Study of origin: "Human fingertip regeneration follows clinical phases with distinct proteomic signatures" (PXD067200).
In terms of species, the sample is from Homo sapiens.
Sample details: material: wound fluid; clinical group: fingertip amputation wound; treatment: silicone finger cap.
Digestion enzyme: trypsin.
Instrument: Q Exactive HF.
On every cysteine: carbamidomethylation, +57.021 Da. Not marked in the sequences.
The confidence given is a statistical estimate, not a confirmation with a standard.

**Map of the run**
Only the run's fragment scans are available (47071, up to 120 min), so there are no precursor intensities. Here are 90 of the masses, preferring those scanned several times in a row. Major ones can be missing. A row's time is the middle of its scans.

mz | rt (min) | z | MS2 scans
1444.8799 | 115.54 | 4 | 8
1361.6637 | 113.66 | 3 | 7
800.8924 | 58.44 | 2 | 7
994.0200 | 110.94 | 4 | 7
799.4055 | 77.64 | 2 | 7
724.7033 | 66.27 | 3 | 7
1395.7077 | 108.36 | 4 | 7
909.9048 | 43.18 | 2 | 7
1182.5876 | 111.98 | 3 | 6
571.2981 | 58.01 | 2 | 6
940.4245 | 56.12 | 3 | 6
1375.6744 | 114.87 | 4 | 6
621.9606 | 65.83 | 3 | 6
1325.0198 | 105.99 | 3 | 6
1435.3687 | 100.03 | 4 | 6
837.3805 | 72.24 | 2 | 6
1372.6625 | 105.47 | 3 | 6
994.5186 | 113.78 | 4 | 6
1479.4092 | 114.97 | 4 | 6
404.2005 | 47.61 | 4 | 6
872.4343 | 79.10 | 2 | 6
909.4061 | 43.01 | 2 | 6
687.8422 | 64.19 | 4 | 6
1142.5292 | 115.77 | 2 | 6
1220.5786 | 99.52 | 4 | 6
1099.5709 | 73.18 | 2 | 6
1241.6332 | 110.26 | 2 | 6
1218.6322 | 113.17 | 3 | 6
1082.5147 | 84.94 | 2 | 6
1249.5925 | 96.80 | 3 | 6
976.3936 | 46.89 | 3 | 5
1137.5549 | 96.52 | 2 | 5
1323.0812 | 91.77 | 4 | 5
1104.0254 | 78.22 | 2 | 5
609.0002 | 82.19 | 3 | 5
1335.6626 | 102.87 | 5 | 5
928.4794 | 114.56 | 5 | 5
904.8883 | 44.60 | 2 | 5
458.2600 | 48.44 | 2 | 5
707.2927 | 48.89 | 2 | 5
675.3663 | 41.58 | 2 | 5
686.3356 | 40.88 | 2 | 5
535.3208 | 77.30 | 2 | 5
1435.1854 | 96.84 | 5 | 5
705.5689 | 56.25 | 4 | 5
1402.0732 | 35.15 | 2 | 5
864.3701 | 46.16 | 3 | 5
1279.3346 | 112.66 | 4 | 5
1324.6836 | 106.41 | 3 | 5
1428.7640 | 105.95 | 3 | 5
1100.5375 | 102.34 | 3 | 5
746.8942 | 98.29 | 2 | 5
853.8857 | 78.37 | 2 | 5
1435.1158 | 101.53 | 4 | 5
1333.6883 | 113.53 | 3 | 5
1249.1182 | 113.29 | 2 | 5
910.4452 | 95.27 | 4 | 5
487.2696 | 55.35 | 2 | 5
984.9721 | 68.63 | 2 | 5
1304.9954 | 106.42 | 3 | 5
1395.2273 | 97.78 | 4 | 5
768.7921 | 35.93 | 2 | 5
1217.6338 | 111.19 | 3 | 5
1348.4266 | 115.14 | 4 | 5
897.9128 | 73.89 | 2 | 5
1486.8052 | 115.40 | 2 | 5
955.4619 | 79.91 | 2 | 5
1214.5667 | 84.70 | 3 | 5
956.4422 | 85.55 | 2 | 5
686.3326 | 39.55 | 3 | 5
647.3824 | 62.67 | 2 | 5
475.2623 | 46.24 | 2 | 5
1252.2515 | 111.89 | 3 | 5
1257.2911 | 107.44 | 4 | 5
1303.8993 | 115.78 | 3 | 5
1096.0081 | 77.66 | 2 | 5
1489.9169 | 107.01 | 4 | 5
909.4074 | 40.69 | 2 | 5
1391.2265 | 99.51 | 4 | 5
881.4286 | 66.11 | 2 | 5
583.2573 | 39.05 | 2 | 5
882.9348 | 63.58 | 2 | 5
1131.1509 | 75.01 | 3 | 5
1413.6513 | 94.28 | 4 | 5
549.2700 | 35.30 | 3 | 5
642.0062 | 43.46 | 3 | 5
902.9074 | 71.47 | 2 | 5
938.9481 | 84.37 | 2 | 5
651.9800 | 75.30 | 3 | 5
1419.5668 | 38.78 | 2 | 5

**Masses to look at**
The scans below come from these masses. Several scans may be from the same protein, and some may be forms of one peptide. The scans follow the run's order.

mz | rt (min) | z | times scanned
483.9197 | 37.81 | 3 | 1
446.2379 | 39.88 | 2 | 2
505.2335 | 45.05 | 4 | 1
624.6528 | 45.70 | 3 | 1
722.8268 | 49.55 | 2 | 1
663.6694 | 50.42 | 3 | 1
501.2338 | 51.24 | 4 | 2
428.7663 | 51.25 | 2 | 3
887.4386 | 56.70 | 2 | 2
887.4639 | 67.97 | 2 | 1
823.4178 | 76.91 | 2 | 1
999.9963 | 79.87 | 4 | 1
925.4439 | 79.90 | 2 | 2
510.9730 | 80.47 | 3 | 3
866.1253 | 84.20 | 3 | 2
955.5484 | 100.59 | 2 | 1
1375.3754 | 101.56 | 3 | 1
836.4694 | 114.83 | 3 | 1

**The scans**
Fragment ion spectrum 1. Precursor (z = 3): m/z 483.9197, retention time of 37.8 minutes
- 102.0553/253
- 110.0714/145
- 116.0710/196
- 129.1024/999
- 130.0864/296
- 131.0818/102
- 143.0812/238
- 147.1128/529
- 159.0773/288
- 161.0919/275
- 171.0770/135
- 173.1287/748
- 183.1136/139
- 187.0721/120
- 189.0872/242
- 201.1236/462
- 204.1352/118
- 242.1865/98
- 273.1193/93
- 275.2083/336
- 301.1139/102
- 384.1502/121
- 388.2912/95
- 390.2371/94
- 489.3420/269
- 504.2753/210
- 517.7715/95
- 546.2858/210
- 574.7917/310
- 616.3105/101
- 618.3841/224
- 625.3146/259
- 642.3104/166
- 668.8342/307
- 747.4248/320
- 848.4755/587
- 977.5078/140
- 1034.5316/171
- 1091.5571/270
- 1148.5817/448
Fragment matches:
m/z 147.1128: y1
m/z 275.2083: y2
m/z 388.2912: y3
m/z 489.3420: y4
m/z 618.3841: y5
m/z 747.4248: y6
m/z 848.4755: y7
m/z 977.5078: y8
m/z 1034.5316: y9
m/z 517.7715: y9++
m/z 1091.5571: y10
m/z 546.2858: y10++
m/z 1148.5817: y11
m/z 574.7917: y11++
m/z 625.3146: y12++
m/z 668.8342: y13++
m/z 201.1236: b2
m/z 129.1024: y1-H2O
m/z 130.0864: y1-NH3
m/z 616.3105: y12-H2O++
m/z 183.1136: b2-H2O
m/z 173.1287: a2
m/z 131.0818: int TG-CO
m/z 159.0773: int TG
m/z 161.0919: int ST-CO
m/z 171.0770: int ST-H2O
m/z 187.0721: int GE
m/z 189.0872: int ST
m/z 242.1865: int LK
m/z 273.1193: int TGGG
m/z 301.1139: int GGGE
m/z 102.0553: imm(E)
Peptide candidates:
#1 ISTGGGETEETLKK: 0.99
Protein: Periostin (POSTN, Q15063)

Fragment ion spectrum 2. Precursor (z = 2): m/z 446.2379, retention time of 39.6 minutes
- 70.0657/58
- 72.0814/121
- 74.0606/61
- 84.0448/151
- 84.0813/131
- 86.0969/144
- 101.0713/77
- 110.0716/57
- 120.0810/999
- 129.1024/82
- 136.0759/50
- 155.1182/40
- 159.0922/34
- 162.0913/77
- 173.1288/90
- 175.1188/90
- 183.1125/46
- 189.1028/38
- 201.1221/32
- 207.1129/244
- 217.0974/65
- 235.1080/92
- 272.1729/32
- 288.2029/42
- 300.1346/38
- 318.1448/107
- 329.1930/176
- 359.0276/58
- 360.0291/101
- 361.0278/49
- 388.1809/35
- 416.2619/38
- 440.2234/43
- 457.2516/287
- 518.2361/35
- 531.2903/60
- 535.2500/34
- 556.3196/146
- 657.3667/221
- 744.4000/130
Fragment matches:
m/z 457.2516: y4
m/z 556.3196: y5
m/z 657.3667: y6
m/z 744.4000: y7
m/z 235.1080: b2
m/z 129.1024: y1-H2O
m/z 440.2234: y4-NH3
m/z 217.0974: b2-H2O
m/z 318.1448: b3-H2O
m/z 207.1129: a2
m/z 173.1288: int TV-CO
m/z 183.1125: int TV-H2O
m/z 201.1221: int TV
m/z 72.0814: imm(V)
m/z 74.0606: imm(T)
m/z 84.0813: imm(K-NH3)
m/z 120.0810: imm(F)
Peptide candidates:
#1 FSTVRGD(-18.01)K: 0.35
#2 FSGKAEPR: 0.05
#3 none of these: 0.60

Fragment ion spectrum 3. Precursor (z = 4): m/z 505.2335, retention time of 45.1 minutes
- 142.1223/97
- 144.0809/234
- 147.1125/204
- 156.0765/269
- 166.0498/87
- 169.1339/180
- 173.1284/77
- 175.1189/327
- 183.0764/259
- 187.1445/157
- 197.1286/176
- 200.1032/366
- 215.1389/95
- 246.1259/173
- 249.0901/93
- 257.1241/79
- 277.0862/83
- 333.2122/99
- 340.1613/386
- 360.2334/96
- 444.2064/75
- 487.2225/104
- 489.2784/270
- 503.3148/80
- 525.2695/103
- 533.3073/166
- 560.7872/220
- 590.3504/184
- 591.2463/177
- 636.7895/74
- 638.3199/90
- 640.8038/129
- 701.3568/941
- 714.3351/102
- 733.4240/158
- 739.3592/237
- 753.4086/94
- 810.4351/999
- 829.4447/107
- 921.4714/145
Fragment matches:
m/z 175.1189: y1
m/z 360.2334: y3
m/z 489.2784: y4
m/z 701.3568: y6
m/z 829.4447: y7
m/z 525.2695: y9++
m/z 560.7872: y10++
m/z 640.8038: y11++
m/z 714.3351: y12++
m/z 215.1389: b2
m/z 444.2064: b4
m/z 591.2463: b5
m/z 197.1286: b2-H2O
m/z 187.1445: a2
Peptide candidates:
#1 ITDNM(+15.99)FCAGYKPDEGKR: 0.99
Protein: Prothrombin (F2, P00734)

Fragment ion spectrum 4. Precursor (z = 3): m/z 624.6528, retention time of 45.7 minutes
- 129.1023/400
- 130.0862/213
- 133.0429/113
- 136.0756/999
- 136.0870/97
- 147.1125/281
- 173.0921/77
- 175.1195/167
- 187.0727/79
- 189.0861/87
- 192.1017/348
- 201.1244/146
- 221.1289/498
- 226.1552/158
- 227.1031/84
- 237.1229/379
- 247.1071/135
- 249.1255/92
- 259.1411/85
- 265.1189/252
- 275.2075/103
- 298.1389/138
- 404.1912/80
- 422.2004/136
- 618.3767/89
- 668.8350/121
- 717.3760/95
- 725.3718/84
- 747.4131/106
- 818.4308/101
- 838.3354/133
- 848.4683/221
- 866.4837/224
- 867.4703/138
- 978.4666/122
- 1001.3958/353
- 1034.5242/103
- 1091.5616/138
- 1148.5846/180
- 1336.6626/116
Fragment matches:
m/z 147.1125: y1
m/z 275.2075: y2
m/z 618.3767: y5
m/z 747.4131: y6
m/z 848.4683: y7
m/z 1034.5242: y9
m/z 1091.5616: y10
m/z 1148.5846: y11
m/z 1336.6626: y13
m/z 668.8350: y13++
m/z 725.3718: y14++
m/z 265.1189: b2
m/z 129.1023: y1-H2O
m/z 130.0862: y1-NH3
m/z 247.1071: b2-H2O
m/z 404.1912: b3-NH3
m/z 259.1411: b4-NH3++
m/z 818.4308: b8-H2O
m/z 237.1229: a2
m/z 187.0727: int GE
m/z 189.0861: int ST
m/z 201.1244: int IS
m/z 136.0756: imm(Y)
Peptide candidates:
#1 YTRISTGGGETEETLKK selected as M+2: 0.90
Protein: Periostin (POSTN, Q15063)

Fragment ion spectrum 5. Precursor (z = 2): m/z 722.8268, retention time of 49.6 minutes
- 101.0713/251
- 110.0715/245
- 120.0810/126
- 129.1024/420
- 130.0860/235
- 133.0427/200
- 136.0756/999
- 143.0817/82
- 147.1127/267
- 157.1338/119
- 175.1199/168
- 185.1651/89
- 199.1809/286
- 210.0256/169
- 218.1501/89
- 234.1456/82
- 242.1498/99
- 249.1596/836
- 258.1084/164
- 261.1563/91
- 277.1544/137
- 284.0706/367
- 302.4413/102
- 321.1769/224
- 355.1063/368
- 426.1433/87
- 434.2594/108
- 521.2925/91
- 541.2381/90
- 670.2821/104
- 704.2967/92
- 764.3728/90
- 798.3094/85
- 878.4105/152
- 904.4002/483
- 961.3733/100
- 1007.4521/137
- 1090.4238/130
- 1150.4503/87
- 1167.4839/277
Fragment matches:
m/z 147.1127: y1
m/z 261.1563: y3
m/z 798.3094: y7
m/z 961.3733: y8
m/z 1090.4238: y9
m/z 129.1024: y1-H2O
m/z 130.0860: y1-NH3
m/z 1167.4839: b9-NH3
m/z 199.1809: a2
m/z 101.0713: imm(Q)
m/z 133.0427: imm(C(cam))
m/z 136.0756: imm(Y)
Peptide candidates:
#1 LLQEYCM(+15.99)ETGGK: 0.90
Protein: 1-phosphatidylinositol 4,5-bisphosphate phosphodiesterase gamma-2 (PLCG2, P16885)
Probable second peptide in the scan: YICENQDSISSK, 2+, precursor 722.32. Ions: y2 234.1456, b2 277.1544, y3 321.1769, y4 434.2594, y5 521.2925, y7 764.3728

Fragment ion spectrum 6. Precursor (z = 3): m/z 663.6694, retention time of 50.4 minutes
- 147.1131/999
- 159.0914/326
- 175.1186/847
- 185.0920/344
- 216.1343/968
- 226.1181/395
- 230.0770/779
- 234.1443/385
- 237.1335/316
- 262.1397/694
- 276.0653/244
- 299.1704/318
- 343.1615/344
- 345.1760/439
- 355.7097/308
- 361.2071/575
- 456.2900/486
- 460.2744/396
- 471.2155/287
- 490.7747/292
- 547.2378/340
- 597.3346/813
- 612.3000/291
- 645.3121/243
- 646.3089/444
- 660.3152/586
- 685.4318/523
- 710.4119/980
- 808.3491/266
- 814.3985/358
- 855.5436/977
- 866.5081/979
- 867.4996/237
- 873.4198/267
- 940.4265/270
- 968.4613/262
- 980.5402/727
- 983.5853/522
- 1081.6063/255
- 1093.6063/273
Fragment matches:
m/z 147.1131: y1
m/z 262.1397: y2
m/z 361.2071: y3
m/z 460.2744: y4
m/z 597.3346: y5
m/z 299.1704: y5++
m/z 710.4119: y6
m/z 355.7097: y6++
m/z 866.5081: y8
m/z 980.5402: y9
m/z 490.7747: y9++
m/z 1081.6063: y10
m/z 216.1343: b2
m/z 345.1760: b3
m/z 547.2378: b5
m/z 660.3152: b6
m/z 814.3985: y15-NH3++
m/z 237.1335: int HV
Peptide candidates:
#1 SKESDIM(+15.99)TTNGVIHVVDK: 0.99
Protein: Periostin (POSTN, Q15063)

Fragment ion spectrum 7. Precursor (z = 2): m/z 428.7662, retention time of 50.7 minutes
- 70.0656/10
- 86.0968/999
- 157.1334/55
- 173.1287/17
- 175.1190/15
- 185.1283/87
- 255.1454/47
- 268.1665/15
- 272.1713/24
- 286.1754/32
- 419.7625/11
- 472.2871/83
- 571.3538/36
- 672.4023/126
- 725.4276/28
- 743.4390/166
Fragment matches: no assignments
Peptide candidates: no confident match

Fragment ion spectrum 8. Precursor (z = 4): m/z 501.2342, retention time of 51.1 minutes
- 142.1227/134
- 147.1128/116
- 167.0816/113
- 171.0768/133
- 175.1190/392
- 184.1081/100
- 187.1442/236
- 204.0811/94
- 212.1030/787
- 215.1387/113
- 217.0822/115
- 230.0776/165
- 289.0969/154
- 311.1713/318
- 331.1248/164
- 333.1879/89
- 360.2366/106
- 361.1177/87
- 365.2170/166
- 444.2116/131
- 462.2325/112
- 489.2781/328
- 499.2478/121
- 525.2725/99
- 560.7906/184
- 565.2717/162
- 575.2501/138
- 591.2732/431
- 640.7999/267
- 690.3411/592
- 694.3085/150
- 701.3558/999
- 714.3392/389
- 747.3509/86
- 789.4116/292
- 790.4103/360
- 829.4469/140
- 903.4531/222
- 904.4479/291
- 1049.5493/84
Against scan 3, the neutral mass is about 16.00 Da lighter. Recurring here: scan 3's y3, y4, y6, y7, y9++, y10++, y11++ and y12++. Shifted by that mass: that scan's b5 to 575.2501.
Fragment matches:
m/z 175.1190: y1
m/z 360.2366: y3
m/z 489.2781: y4
m/z 701.3558: y6
m/z 829.4469: y7
m/z 1049.5493: y9
m/z 525.2725: y9++
m/z 560.7906: y10++
m/z 640.7999: y11++
m/z 714.3392: y12++
m/z 215.1387: b2
m/z 444.2116: b4
m/z 575.2501: b5
m/z 187.1442: a2
m/z 289.0969: int CAG
m/z 331.1248: int TDN
m/z 361.1177: int DNM
Peptide candidates:
#1 ITDNMFCAGYKPDEGKR: 0.99
Protein: Prothrombin (F2, P00734)

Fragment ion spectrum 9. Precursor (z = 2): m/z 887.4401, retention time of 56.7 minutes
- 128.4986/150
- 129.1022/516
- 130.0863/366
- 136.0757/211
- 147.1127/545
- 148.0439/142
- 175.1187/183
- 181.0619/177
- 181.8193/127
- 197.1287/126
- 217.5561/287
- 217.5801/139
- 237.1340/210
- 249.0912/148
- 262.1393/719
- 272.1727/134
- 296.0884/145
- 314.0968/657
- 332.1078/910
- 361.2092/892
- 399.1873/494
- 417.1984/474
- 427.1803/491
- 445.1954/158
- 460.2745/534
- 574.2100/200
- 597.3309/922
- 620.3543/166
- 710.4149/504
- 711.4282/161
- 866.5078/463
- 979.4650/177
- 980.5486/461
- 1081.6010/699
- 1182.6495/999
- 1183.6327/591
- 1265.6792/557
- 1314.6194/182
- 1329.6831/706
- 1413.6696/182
Relative to scan 6, the neutral mass is about 215.12 Da lighter. Recurring here: that scan's y2, y3, y4, y5, y6, y8, y9 and y10. Moved by the same mass: scan 6's b5 to 332.1078 (b3 here), b6 to 445.1954 (b4 here).
Fragment matches:
m/z 147.1127: y1
m/z 262.1393: y2
m/z 361.2092: y3
m/z 460.2745: y4
m/z 597.3309: y5
m/z 710.4149: y6
m/z 866.5078: y8
m/z 980.5486: y9
m/z 1081.6010: y10
m/z 1182.6495: y11
m/z 1329.6831: y12
m/z 332.1078: b3
m/z 445.1954: b4
m/z 1314.6194: b12
m/z 1413.6696: b13
m/z 129.1022: y1-H2O
m/z 130.0863: y1-NH3
m/z 1265.6792: y12-CH4SO
m/z 314.0968: b3-H2O
m/z 427.1803: b4-H2O
m/z 574.2100: b5-H2O
m/z 417.1984: a4
m/z 237.1340: int HV
m/z 249.0912: int M(+15.99)T
Peptide candidates:
#1 ESDIM(+15.99)TTNGVIHVVDK: 0.99
Protein: Periostin (POSTN, Q15063)

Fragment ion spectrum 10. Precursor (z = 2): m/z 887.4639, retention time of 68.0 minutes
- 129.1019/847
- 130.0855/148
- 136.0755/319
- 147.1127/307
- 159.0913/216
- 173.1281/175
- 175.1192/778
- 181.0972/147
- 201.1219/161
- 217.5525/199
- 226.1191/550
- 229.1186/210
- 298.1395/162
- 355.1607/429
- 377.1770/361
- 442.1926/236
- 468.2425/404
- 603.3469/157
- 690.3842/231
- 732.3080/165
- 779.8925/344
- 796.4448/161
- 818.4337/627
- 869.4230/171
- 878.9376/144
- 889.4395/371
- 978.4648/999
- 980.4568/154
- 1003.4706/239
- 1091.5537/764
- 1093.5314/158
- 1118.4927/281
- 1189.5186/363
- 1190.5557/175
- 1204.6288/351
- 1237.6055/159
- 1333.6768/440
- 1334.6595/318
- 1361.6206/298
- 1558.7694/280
Fragment matches:
m/z 175.1192: y1
m/z 377.1770: y3
m/z 603.3469: y5
m/z 690.3842: y6
m/z 818.4337: y8
m/z 978.4648: y9
m/z 1091.5537: y10
m/z 1204.6288: y11
m/z 1333.6768: y12
m/z 1558.7694: y14
m/z 779.8925: y14++
m/z 796.4448: b7
m/z 878.9376: precursor-NH3++
m/z 173.1281: int SL-CO
m/z 201.1219: int SL
m/z 226.1191: int PQ
m/z 355.1607: int PQE
m/z 442.1926: int SPQE
m/z 468.2425: int PQEL
Peptide candidates:
#1 KSPQELLCGASLISDR: 0.99
Protein: Prothrombin (F2, P00734)

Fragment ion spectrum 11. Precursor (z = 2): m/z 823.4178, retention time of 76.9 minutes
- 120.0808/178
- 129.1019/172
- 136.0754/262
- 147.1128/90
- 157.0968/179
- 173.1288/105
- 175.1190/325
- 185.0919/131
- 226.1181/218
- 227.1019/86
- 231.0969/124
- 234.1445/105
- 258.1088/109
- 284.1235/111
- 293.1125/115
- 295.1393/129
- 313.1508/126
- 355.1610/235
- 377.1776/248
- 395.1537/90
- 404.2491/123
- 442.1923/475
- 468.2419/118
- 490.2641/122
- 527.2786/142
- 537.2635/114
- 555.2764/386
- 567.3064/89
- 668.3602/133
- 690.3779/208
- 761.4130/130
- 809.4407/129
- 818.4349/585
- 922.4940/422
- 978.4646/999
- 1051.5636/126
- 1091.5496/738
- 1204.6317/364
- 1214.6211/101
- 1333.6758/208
Compared with scan 10, this peptide measures about 128.09 Da lighter. Recurring here: that scan's y1, y3, y6, y8, y9, y10, y11 and y12. Shifted by that mass: scan 10's b7 to 668.3602 (b6 here).
Fragment matches:
m/z 175.1190: y1
m/z 377.1776: y3
m/z 490.2641: y4
m/z 690.3779: y6
m/z 761.4130: y7
m/z 818.4349: y8
m/z 978.4646: y9
m/z 1091.5496: y10
m/z 1204.6317: y11
m/z 1333.6758: y12
m/z 185.0919: b2
m/z 313.1508: b3
m/z 442.1923: b4
m/z 555.2764: b5
m/z 668.3602: b6
m/z 295.1393: b3-H2O
m/z 537.2635: b5-H2O
m/z 157.0968: a2
m/z 527.2786: a5
m/z 226.1181: int PQ
m/z 258.1088: int QE
m/z 355.1610: int PQE
m/z 468.2419: int PQEL
Peptide candidates:
#1 SPQELLCGASLISDR: 0.99
Protein: Prothrombin (F2, P00734)

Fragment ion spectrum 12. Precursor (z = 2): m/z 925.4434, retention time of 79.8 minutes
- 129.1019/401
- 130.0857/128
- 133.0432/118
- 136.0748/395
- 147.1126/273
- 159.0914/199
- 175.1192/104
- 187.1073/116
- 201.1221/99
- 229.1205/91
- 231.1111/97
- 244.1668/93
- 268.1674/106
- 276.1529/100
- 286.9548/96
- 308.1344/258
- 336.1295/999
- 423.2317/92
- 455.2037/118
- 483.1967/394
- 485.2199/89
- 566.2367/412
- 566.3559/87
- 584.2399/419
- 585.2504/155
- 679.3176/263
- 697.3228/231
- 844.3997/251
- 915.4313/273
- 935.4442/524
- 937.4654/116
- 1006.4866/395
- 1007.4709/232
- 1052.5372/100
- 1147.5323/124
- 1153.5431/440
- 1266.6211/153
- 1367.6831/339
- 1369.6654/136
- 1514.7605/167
Fragment matches:
m/z 147.1126: y1
m/z 276.1529: y2
m/z 423.2317: y3
m/z 935.4442: y8
m/z 1006.4866: y9
m/z 1153.5431: y10
m/z 1266.6211: y11
m/z 1367.6831: y12
m/z 1514.7605: y13
m/z 336.1295: b3
m/z 483.1967: b4
m/z 584.2399: b5
m/z 697.3228: b6
m/z 844.3997: b7
m/z 915.4313: b8
m/z 129.1019: y1-H2O
m/z 130.0857: y1-NH3
m/z 566.2367: b5-H2O
m/z 679.3176: b6-H2O
m/z 308.1344: a3
m/z 455.2037: a4
Peptide candidates:
#1 (+26.02)-DGHFTLFAPTNEAFEK: 0.90
Protein: Periostin (POSTN, Q15063)

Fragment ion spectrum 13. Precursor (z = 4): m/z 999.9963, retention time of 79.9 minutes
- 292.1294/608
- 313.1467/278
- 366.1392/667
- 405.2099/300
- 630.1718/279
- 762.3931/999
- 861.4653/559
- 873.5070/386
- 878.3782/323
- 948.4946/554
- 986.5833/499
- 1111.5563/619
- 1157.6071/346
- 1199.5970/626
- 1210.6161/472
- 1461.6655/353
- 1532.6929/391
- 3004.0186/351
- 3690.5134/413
Fragment matches: no assignments
Peptide candidates: no confident match

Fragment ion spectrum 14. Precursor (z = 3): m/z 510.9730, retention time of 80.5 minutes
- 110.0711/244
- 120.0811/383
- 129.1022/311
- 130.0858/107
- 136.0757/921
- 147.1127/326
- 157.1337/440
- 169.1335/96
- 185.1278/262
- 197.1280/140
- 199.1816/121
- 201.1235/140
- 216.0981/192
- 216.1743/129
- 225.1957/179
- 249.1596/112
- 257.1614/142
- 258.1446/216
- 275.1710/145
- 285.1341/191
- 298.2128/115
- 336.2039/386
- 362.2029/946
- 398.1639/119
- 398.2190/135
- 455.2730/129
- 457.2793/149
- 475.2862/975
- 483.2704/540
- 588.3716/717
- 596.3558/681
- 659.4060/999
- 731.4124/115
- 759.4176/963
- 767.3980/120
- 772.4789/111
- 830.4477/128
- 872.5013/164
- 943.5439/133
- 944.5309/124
Fragment matches:
m/z 147.1127: y1
m/z 275.1710: y2
m/z 362.2029: y3
m/z 475.2862: y4
m/z 588.3716: y5
m/z 659.4060: y6
m/z 336.2039: b3
m/z 483.2704: b4
m/z 596.3558: b5
m/z 759.4176: b6
m/z 872.5013: b7
m/z 943.5439: b8
m/z 129.1022: y1-H2O
m/z 130.0858: y1-NH3
m/z 257.1614: y2-H2O
m/z 258.1446: y2-NH3
m/z 457.2793: y4-H2O
m/z 455.2730: a4
m/z 157.1337: int IA-CO
m/z 185.1278: int IA
m/z 201.1235: int LS
m/z 216.0981: int SQ
m/z 285.1341: int HF
m/z 298.2128: int IAI
m/z 398.2190: int HFI
m/z 110.0711: imm(H)
m/z 120.0811: imm(F)
m/z 136.0757: imm(Y)
Peptide candidates:
#1 VVHFIYIAILSQK: 0.99
Protein: Afamin (AFM, P43652)

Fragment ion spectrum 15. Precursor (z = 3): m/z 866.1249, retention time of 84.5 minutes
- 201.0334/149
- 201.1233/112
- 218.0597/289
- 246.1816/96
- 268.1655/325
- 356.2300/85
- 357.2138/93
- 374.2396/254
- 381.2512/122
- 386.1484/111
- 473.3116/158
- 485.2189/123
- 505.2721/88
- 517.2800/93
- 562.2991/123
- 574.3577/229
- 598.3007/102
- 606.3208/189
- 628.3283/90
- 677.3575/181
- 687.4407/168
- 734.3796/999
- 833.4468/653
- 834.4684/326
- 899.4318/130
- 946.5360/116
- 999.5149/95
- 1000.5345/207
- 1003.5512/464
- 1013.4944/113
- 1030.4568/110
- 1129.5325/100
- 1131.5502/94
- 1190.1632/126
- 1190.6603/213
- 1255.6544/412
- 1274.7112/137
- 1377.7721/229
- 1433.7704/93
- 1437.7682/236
Fragment matches:
m/z 505.2721: y4
m/z 606.3208: y5
m/z 677.3575: y6
m/z 734.3796: y7
m/z 833.4468: y8
m/z 946.5360: y9
m/z 1003.5512: y10
m/z 1274.7112: y13
m/z 1437.7682: y14
m/z 1190.1632: y23++
m/z 218.0597: b2
m/z 386.1484: b4
m/z 485.2189: b5
m/z 598.3007: b6
m/z 268.1655: int PAV
m/z 381.2512: int PAVL
m/z 562.2991: int PIDHV
m/z 1190.6603: y23++ isotope
Peptide candidates:
#1 GCPAVLPIDHVYGTLGIVGATTTQR: 0.99
Protein: Periostin (POSTN, Q15063)

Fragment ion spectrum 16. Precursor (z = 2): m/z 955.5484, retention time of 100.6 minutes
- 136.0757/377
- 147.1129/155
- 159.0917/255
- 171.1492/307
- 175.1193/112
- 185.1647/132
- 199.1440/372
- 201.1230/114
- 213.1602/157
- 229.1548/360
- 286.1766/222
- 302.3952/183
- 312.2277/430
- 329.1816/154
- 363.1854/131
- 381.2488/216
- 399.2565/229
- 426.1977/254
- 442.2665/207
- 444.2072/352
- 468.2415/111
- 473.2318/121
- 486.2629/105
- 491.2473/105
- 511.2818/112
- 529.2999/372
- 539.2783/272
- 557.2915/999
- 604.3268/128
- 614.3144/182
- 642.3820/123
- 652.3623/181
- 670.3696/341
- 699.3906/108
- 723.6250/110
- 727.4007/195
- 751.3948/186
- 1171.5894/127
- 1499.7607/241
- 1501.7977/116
Fragment matches: no assignments
Peptide candidates: unassigned

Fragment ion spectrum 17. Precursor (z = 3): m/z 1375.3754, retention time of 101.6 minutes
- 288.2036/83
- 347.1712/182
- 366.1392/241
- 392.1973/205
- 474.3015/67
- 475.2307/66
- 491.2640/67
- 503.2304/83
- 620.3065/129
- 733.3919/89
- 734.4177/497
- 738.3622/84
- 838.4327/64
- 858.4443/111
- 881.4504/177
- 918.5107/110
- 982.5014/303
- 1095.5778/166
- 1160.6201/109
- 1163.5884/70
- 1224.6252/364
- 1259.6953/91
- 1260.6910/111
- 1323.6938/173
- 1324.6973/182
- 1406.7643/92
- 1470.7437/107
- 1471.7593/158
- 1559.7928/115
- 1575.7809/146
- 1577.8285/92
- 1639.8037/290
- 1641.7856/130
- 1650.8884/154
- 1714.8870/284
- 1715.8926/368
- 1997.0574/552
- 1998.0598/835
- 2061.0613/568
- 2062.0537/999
Fragment matches:
m/z 288.2036: y2
m/z 734.4177: b6
m/z 881.4504: b7
m/z 1224.6252: b10
m/z 733.3919: b13++
m/z 2061.0613: b18
m/z 2062.0537: b18 isotope
Peptide candidates:
#1 KYETVIM(+15.99)PVFGIATPFHIATIKNISMSVEGDYTYLR selected as M+3: 0.20
#2 KYETVIM(+15.99)PVFGIATPFHIATIKN(+0.98)ISMSVEGDYTYLR selected as M+2: 0.15
#3 none of these: 0.65
Protein: FACT complex subunit SPT16 (SUPT16H, Q9Y5B9), if the peptide is right

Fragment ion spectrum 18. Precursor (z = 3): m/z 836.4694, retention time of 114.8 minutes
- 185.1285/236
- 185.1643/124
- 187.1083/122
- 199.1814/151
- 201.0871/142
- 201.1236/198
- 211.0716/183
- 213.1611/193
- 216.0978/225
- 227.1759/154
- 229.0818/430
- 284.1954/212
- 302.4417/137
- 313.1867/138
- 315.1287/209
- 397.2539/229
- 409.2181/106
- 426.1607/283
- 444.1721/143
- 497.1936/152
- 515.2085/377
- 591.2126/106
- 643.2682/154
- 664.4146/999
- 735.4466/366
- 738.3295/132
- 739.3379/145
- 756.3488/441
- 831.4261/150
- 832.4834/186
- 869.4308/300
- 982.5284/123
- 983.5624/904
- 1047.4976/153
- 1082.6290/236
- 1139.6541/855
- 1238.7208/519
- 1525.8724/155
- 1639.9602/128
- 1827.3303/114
Fragment matches:
m/z 397.2539: y3
m/z 664.4146: y6
m/z 735.4466: y7
m/z 983.5624: y9
m/z 1082.6290: y10
m/z 1139.6541: y11
m/z 1238.7208: y12
m/z 1525.8724: y15
m/z 229.0818: b2
m/z 444.1721: b4
m/z 515.2085: b5
m/z 643.2682: b6
m/z 756.3488: b7
m/z 869.4308: b8
m/z 982.5284: b9
m/z 211.0716: b2-H2O
m/z 426.1607: b4-H2O
m/z 497.1936: b5-H2O
m/z 738.3295: b7-H2O
m/z 201.0871: a2
m/z 199.1814: int LL-CO
m/z 201.1236: int LS
m/z 216.0978: int SQ
m/z 227.1759: int LL
m/z 313.1867: int AQL
Peptide candidates:
#1 (+42.01)-ADSQAQLLLSTVVGVFTAPGLHLK: 0.90
Protein: Angiotensinogen (AGT, P01019)

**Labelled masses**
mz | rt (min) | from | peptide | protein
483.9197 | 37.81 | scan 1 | ISTGGGETEETLKK | POSTN
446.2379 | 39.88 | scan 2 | FSTVRGD(-18.01)K (only a guess) | -
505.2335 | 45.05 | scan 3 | ITDNM(+15.99)FCAGYKPDEGKR | F2
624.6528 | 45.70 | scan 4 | YTRISTGGGETEETLKK selected as M+2 | POSTN
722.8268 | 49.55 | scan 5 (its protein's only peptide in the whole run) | LLQEYCM(+15.99)ETGGK | PLCG2 (rests on one peptide)
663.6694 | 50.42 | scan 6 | SKESDIM(+15.99)TTNGVIHVVDK | POSTN
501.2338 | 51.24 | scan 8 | ITDNMFCAGYKPDEGKR | F2
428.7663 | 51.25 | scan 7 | unknown | -
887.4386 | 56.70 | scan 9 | ESDIM(+15.99)TTNGVIHVVDK | POSTN
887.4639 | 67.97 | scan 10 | KSPQELLCGASLISDR | F2
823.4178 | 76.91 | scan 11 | SPQELLCGASLISDR | F2
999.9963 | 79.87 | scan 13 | unknown | -
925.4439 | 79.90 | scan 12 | (+26.02)-DGHFTLFAPTNEAFEK | POSTN
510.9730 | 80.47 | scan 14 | VVHFIYIAILSQK | AFM
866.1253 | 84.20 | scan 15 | GCPAVLPIDHVYGTLGIVGATTTQR | POSTN
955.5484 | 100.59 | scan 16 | unknown | -
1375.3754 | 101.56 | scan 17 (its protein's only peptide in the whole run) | KYETVIM(+15.99)PVFGIATPFHIATIKNISMSVEGDYTYLR selected as M+3 (only a guess) | SUPT16H, if the peptide is right (rests on one peptide)
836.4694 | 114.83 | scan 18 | (+42.01)-ADSQAQLLLSTVVGVFTAPGLHLK | AGT

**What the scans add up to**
- Scans 1, 4, 6, 9, 12 and 15: 6 peptides of Periostin (POSTN, Q15063). These scans cover residues 91-115, 266-281, 609-626 and 762-778 of its 836 residues.
- Scans 3, 8, 10 and 11: 3 peptides of Prothrombin (F2, P00734). These scans cover residues 384-399 and 544-560 of its 622 residues.